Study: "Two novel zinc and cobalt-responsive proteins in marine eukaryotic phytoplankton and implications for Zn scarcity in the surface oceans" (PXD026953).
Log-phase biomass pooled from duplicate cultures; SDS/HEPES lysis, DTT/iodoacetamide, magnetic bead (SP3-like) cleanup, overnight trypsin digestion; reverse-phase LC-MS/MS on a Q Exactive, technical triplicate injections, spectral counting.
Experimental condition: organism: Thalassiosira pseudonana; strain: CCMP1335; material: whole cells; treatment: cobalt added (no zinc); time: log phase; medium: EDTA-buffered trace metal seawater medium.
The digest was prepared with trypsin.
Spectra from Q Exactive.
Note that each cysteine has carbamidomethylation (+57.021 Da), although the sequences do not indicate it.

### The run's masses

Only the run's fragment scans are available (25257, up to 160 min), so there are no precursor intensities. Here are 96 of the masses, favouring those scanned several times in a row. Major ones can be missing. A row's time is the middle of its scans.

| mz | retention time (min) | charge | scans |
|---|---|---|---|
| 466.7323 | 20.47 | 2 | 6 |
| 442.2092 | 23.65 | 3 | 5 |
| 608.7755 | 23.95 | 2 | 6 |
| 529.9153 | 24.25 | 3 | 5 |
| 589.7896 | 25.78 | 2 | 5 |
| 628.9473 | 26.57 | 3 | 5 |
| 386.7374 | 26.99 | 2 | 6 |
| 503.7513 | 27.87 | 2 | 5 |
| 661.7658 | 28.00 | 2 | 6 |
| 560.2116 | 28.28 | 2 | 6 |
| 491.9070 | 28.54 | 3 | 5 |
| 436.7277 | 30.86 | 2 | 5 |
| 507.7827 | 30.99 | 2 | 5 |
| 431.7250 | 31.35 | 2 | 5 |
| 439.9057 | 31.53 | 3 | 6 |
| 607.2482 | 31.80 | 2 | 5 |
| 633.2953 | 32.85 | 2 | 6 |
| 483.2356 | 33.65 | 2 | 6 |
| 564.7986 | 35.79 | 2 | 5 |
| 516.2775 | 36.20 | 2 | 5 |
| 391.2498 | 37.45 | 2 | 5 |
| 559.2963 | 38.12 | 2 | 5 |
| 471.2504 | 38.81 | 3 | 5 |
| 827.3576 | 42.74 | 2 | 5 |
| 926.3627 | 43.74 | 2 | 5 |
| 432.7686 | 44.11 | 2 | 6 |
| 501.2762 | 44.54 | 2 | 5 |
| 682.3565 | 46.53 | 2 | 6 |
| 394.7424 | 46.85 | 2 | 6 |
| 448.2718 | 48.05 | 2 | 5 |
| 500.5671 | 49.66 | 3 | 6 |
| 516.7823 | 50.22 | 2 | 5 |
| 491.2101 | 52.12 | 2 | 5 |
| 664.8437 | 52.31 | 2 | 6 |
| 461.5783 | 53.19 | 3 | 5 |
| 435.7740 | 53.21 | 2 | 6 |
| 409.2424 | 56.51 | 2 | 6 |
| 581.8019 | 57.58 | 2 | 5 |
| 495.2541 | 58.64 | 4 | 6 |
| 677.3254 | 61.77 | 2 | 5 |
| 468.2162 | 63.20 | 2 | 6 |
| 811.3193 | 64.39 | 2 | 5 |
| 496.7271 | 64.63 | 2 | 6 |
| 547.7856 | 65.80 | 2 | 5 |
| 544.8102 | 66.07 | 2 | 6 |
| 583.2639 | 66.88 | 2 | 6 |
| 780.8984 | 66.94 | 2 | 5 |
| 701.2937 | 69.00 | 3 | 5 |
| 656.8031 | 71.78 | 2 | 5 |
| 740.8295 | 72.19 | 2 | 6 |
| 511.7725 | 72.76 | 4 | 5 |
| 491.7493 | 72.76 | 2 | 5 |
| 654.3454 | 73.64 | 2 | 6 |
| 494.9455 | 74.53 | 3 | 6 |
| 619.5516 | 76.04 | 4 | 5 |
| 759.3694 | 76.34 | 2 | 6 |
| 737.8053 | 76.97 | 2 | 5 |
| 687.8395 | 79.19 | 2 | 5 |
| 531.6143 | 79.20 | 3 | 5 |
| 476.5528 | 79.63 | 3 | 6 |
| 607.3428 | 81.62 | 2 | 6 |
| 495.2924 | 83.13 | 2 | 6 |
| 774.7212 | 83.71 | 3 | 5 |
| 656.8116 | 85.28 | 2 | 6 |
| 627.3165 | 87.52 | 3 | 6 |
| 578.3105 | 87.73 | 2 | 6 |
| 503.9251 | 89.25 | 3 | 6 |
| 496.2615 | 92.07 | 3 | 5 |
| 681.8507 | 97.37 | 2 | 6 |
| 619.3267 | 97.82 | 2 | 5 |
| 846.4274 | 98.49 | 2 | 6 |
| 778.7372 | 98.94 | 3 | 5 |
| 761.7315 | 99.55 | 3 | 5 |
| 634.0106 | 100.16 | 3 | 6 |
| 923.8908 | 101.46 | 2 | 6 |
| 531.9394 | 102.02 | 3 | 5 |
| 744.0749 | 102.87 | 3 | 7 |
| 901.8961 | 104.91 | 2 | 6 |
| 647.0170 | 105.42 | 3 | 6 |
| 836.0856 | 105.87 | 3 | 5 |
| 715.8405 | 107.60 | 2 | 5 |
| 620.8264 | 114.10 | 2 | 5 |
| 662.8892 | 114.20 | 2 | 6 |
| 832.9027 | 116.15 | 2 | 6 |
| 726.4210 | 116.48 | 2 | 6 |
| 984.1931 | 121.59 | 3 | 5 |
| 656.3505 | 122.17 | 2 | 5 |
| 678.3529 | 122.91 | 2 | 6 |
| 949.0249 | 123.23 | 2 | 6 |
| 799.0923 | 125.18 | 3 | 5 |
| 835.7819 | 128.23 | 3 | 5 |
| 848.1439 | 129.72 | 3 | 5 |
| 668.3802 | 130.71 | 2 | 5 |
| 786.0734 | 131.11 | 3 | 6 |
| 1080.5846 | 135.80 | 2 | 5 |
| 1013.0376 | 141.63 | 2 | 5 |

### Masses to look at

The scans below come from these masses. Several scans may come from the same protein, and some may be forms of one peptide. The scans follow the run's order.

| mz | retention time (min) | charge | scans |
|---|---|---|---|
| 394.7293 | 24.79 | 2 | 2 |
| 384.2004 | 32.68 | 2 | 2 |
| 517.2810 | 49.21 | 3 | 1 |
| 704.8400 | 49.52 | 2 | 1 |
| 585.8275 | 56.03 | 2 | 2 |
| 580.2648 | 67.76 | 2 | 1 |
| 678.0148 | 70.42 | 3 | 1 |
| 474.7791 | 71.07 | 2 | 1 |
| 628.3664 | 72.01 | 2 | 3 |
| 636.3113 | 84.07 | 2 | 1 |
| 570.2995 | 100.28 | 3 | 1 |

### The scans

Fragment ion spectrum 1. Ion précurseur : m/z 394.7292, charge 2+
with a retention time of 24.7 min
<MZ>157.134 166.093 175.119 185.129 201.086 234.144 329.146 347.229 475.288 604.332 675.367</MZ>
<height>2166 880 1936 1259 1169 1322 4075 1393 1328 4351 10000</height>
Peaks accounted for: 675.367 y6, 604.332 y5, 329.146 internal AEQ, 157.134 a2, 347.229 y3, 475.288 y4, 234.144 y2, 185.129 b2, 201.086 internal AE
Assignment: IAEQLSK (0.99)
From: Band 7 domain-containing protein (THAPSDRAFT_32022, B8BUQ9, Thalassiosira pseudonana)

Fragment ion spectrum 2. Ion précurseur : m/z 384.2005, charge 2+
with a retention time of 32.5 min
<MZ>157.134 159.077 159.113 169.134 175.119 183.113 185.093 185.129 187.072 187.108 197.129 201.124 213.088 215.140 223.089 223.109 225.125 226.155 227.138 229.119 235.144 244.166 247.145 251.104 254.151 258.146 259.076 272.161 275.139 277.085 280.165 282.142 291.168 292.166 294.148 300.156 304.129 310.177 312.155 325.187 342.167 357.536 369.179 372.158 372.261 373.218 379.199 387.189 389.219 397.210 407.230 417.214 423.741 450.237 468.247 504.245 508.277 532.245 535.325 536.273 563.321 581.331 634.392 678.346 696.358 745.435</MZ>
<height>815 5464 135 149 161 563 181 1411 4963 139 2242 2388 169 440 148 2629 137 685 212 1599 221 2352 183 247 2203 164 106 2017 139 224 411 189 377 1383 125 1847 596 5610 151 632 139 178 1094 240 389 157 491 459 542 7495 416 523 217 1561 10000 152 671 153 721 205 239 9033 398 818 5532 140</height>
Peaks accounted for: 468.247 y4, 581.331 y5, 397.210 y3, 310.177 y2, 696.358 y6, 159.077 a2, 187.072 b2, 223.109 internal SY-CO, 201.124 internal DL-CO, 272.161 a3, 300.156 b3, 229.119 internal DL, 450.237 y4-H2O, 185.129 internal LA, 292.166 y2-H2O, 678.346 y6-H2O, 157.134 internal LA-CO, 379.199 y3-H2O, 387.189 internal DLAS, 291.168 y5 2+, 251.104 internal SY, 563.321 y5-H2O, 282.142 b3-H2O
Assignment: ADLASYK (0.99)
From: Chitin-binding type-3 domain-containing protein (THAPSDRAFT_bd1882, B8LEN2, Thalassiosira pseudonana)

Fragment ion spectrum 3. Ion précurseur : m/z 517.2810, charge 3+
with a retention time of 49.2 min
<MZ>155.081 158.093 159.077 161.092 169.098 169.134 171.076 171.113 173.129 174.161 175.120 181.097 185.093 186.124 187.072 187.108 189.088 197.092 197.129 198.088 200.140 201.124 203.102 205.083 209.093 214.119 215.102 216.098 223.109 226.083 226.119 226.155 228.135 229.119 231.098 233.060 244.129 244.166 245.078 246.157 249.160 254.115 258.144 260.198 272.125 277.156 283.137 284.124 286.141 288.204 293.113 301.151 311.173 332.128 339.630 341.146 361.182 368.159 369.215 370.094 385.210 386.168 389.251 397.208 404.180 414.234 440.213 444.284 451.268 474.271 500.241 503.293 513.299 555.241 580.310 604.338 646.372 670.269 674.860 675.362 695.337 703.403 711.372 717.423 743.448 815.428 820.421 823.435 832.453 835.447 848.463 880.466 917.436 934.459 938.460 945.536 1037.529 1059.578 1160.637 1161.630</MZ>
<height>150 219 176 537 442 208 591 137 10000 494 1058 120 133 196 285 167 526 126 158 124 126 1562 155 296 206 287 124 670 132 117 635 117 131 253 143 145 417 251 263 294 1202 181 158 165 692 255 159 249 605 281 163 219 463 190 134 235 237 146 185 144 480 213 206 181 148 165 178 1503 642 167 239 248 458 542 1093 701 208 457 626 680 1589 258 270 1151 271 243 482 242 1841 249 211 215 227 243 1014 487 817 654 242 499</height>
Peaks accounted for: 173.129 a2, 832.453 y7, 201.124 b2, 717.423 y6, 604.338 y5, 675.362 y12 2+ 13C, 1059.578 y9, 674.860 y12 2+, 1161.630 y10 13C, 945.536 y8, 503.293 y4, 815.428 y7-NH3, 1160.637 y10, 389.251 y3, 404.180 internal STTN
Assignment: SISTTNLDLTNNKK selected as M+1 (0.99)
From: ATPase subunit 8 (atp8, Q3S296, Thalassiosira pseudonana)

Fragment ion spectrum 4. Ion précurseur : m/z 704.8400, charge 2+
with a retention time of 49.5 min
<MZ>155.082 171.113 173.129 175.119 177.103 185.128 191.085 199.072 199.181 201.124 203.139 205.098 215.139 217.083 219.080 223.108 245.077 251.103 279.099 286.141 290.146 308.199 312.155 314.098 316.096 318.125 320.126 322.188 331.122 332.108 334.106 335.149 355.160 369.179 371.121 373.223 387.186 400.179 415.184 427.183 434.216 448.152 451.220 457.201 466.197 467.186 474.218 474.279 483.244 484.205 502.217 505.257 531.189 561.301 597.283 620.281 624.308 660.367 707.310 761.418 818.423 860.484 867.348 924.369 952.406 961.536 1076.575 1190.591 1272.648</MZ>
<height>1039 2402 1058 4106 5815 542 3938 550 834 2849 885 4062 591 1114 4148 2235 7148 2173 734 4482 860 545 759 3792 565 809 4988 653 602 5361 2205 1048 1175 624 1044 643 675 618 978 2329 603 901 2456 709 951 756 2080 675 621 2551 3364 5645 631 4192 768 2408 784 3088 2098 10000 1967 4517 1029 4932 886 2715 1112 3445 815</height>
Peaks accounted for: 761.418 y7, 860.484 y8, 561.301 y5, 219.080 b2, 175.119 y1, 191.085 a2, 1190.591 y11, 660.367 y6, 961.536 y9, 334.106 b3, 155.082 b2-CH4SO, 448.152 b4, 290.146 y2, 387.186 internal SAID, 531.189 b5-H2O, 316.096 b3-H2O
Assignment: M(+15.99)ADNTVTVSAIDR (0.99)
From: Uncharacterized protein (THAPSDRAFT_25159, B8LCQ6, Thalassiosira pseudonana)
Probably mixed in: GFDYGCSDAVCR [z=2] - 205.098 b2, 320.126 b3, 335.149 y2, 434.216 y3, 505.257 y4, 620.281 y5, 867.348 y7, 924.369 y8

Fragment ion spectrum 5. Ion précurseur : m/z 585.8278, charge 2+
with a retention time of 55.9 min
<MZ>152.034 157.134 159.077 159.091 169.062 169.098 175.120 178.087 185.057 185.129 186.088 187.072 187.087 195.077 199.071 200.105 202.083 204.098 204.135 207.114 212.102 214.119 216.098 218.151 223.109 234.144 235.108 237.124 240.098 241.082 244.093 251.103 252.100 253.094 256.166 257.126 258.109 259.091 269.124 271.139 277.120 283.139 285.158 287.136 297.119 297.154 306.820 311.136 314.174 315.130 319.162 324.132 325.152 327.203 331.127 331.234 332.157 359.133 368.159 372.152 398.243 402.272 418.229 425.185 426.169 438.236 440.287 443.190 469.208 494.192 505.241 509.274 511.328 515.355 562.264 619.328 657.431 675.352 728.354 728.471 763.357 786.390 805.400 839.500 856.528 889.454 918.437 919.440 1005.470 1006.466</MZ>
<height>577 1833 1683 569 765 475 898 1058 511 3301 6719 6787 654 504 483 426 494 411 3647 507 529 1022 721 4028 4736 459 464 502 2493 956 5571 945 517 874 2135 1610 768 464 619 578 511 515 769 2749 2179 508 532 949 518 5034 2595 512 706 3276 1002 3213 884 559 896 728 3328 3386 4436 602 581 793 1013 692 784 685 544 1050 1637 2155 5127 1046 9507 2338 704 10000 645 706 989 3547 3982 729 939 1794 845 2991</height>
Peaks accounted for: 728.471 y8, 657.431 y7, 186.088 b3, 244.093 internal GGE, 315.130 b4, 218.151 y2, 856.528 y9, 839.500 y9-NH3, 402.272 y4, 327.203 internal AAAL, 331.234 y3, 287.136 a4, 297.119 b4-H2O, 515.355 y5, 256.166 internal AAL, 214.119 internal AAA, 372.152 internal GGEQ, 443.190 b5, 425.185 b5-H2O, 271.139 internal QAA
Assignment: AGGEQAAALALAK (0.99)
From: Band 7 domain-containing protein (THAPSDRAFT_32022, B8BUQ9, Thalassiosira pseudonana)
Probably mixed in: YSNEIGWDGK [z=2] - 204.135 y2, 251.103 b2, 319.162 y3, 494.192 b4, 505.241 y4, 562.264 y5, 675.352 y6, 918.437 y8, 1005.470 y9

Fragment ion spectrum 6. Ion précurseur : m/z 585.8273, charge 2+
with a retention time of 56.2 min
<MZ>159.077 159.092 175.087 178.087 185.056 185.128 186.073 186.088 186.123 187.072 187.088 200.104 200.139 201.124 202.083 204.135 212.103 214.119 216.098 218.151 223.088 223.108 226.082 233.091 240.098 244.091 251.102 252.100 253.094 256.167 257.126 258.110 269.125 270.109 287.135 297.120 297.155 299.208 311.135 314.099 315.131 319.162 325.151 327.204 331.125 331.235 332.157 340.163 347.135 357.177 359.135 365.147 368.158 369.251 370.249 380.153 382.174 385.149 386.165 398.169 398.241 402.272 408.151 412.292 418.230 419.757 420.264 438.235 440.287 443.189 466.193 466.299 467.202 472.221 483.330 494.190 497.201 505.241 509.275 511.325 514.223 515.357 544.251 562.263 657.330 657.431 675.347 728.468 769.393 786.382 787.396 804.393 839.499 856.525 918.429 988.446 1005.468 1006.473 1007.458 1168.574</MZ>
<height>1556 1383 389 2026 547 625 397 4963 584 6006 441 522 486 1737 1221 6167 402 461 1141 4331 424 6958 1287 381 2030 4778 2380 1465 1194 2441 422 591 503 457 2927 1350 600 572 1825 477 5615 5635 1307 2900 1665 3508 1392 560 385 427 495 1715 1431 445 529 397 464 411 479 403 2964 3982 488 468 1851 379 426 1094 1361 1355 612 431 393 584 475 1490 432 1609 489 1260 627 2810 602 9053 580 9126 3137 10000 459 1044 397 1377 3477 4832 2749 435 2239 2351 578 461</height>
Same precursor as scan 5 and at about the same time. Shared peaks include that scan's b5, y2, y3, y4, y5, y7, y8 and y9.
Peaks accounted for: 728.468 y8, 657.431 y7, 315.131 b4, 186.088 b3, 856.525 y9, 244.091 internal GGE, 218.151 y2, 402.272 y4, 331.235 y3, 839.499 y9-NH3, 287.135 a4, 327.204 internal AAAL, 515.357 y5, 256.167 internal AAL, 201.124 y2-NH3, 443.189 b5, 297.120 b4-H2O, 226.082 internal GGE-H2O, 514.223 b6, 200.139 y2-H2O, 386.165 internal GEQA, 214.119 internal AAA, 769.393 b9, 369.251 internal ALAL, 497.201 b6-NH3
Assignment: AGGEQAAALALAK (0.99)
From: Band 7 domain-containing protein (THAPSDRAFT_32022, B8BUQ9, Thalassiosira pseudonana)
Probably mixed in: YSNEIGWDGK [z=2] - 204.135 y2, 251.102 b2, 319.162 y3, 365.147 b3, 494.190 b4, 505.241 y4, 562.263 y5, 675.347 y6, 804.393 y7, 918.429 y8, 1005.468 y9

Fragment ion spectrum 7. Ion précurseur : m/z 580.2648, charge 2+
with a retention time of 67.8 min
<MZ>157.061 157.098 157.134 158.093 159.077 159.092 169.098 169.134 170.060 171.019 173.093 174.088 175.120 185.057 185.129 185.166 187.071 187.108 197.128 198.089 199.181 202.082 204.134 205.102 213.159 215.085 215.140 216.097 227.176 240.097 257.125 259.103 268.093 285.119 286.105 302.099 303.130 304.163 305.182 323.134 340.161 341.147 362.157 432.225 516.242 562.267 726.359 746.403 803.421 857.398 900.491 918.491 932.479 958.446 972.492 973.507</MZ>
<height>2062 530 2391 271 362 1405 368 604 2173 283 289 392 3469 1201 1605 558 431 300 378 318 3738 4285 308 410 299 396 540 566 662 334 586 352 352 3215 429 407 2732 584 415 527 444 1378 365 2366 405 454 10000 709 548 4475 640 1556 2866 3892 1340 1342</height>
Peaks accounted for: 726.359 y5, 857.398 y6, 202.082 b2, 958.446 y7, 175.120 y1, 285.119 b3-H2O, 303.130 b3, 432.225 y3, 185.057 b2-NH3, 304.163 y2, 216.097 internal NT, 562.267 y4-NH3, 286.105 b3-NH3, 174.088 a2, 198.089 internal NT-H2O, 158.093 y1-NH3
Assignment: SNTMFFQER (0.99)
From: Band 7 domain-containing protein (THAPSDRAFT_32022, B8BUQ9, Thalassiosira pseudonana)

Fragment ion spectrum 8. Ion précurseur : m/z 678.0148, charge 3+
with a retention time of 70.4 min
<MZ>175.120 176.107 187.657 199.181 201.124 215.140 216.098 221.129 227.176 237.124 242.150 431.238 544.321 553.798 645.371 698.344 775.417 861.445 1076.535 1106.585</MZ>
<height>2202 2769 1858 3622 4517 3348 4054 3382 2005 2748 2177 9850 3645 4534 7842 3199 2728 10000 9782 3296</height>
Peaks accounted for: 861.445 y8, 431.238 y4, 1076.535 y10, 645.371 y6, 201.124 internal LS, 216.098 internal NT, 544.321 y5, 199.181 a2, 215.140 internal TL, 698.344 b7-NH3, 175.120 y1, 242.150 internal LQ, 227.176 b2
Assignment: LLSNTDALQSQSETLANAR (0.90)
From: Vesicle transport v-SNARE N-terminal domain-containing protein (THAPSDRAFT_12035, B8CG98, Thalassiosira pseudonana)

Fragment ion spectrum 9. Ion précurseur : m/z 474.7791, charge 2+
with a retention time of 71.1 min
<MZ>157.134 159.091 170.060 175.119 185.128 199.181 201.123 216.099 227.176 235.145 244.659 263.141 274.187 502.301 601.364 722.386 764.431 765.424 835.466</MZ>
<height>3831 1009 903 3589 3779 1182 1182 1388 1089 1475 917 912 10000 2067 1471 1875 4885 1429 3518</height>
Peaks accounted for: 274.187 y2, 764.431 y6, 157.134 a2, 185.128 b2, 175.119 y1, 835.466 y7, 502.301 y4, 235.145 internal YV-CO, 601.364 y5, 263.141 internal YV
Assignment: IAYVIDVR (0.99)
From: Band 7 domain-containing protein (THAPSDRAFT_32022, B8BUQ9, Thalassiosira pseudonana)

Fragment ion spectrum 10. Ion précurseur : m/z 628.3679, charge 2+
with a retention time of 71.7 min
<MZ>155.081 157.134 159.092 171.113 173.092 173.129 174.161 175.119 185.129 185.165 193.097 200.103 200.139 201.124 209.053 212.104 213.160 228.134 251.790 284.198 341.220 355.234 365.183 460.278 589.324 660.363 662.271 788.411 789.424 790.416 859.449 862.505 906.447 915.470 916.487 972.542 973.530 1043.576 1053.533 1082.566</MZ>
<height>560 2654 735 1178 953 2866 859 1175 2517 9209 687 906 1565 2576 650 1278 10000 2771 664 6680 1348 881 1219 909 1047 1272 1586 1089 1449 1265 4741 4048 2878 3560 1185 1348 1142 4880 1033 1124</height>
Peaks accounted for: 213.160 b2, 185.165 a2, 284.198 b3, 1043.576 y10, 859.449 y8, 157.134 internal LA-CO, 185.129 internal LA, 972.542 y9, 660.363 y6, 788.411 y7, 589.324 y5, 460.278 y4, 200.103 internal AQ
Assignment: VLALAQAEAIEK (0.98)
From: Band 7 domain-containing protein (THAPSDRAFT_32022, B8BUQ9, Thalassiosira pseudonana)

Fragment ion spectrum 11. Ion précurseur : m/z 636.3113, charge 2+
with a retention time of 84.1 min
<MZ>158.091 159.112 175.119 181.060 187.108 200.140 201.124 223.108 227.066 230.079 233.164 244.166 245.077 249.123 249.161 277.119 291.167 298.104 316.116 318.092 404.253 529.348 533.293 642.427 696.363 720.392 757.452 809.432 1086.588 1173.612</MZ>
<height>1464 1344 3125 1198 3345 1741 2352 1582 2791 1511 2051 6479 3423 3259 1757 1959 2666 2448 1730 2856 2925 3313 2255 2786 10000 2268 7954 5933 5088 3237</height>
Peaks accounted for: 696.363 y6, 809.432 y7, 245.077 b2, 404.253 y4, 227.066 b2-H2O, 291.167 y3, 298.104 b3-H2O, 533.293 y5, 316.116 b3
Assignment: EDAFIYELGSK (0.99)
From: Saccharopine dehydrogenase NADP binding domain-containing protein (THAPSDRAFT_43128, B8CGD2, Thalassiosira pseudonana)

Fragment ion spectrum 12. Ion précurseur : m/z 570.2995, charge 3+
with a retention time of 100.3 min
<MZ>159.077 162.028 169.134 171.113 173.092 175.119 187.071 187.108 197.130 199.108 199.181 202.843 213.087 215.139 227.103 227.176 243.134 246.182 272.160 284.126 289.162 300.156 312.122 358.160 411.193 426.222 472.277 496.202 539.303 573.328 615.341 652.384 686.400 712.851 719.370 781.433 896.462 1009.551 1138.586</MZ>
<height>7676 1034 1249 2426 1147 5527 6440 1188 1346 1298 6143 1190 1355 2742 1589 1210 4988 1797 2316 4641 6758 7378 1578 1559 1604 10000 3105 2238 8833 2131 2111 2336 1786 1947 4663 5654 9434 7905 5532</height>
Peaks accounted for: 426.222 y3, 896.462 y7, 539.303 y4, 1009.551 y8, 159.077 b2, 300.156 internal IGE, 289.162 y2, 187.071 internal GE, 199.181 internal IL-CO, 781.433 y6, 1138.586 y9, 175.119 y1, 243.134 internal EL, 719.370 y12 2+, 215.139 internal EL-CO, 171.113 internal IG, 652.384 y5, 272.160 b3, 358.160 internal ELD, 227.176 internal IL
Assignment: SAIGELELDEILHNR (0.99)
From: Band 7 domain-containing protein (THAPSDRAFT_32022, B8BUQ9, Thalassiosira pseudonana)

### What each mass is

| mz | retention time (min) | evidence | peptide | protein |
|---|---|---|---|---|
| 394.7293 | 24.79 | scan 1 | IAEQLSK | Band 7 domain-containing protein (B8BUQ9) |
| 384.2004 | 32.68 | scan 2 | ADLASYK | Chitin-binding type-3 domain-containing protein (B8LEN2) |
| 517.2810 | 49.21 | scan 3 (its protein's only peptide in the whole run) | SISTTNLDLTNNKK selected as M+1 | atp8 (rests on one peptide) |
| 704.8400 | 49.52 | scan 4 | M(+15.99)ADNTVTVSAIDR | Uncharacterized protein (B8LCQ6) |
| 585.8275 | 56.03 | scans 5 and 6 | AGGEQAAALALAK | Band 7 domain-containing protein (B8BUQ9) |
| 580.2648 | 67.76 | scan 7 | SNTMFFQER | Band 7 domain-containing protein (B8BUQ9) |
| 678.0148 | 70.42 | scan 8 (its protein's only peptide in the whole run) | LLSNTDALQSQSETLANAR | Vesicle transport v-SNARE N-terminal domain-containing protein (B8CG98) (rests on one peptide) |
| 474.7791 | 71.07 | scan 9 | IAYVIDVR | Band 7 domain-containing protein (B8BUQ9) |
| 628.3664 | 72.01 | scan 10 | VLALAQAEAIEK | Band 7 domain-containing protein (B8BUQ9) |
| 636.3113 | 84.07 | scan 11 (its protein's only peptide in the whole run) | EDAFIYELGSK | Saccharopine dehydrogenase NADP binding domain-containing protein (B8CGD2) (rests on one peptide) |
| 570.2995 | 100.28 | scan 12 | SAIGELELDEILHNR | Band 7 domain-containing protein (B8BUQ9) |

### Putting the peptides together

- Scans 1, 5, 6, 7, 9, 10 and 12: 6 peptides of Band 7 domain-containing protein (THAPSDRAFT_32022, B8BUQ9, Thalassiosira pseudonana). These scans cover residues 36-43, 99-113, 223-254 and 267-275 of its 302 residues.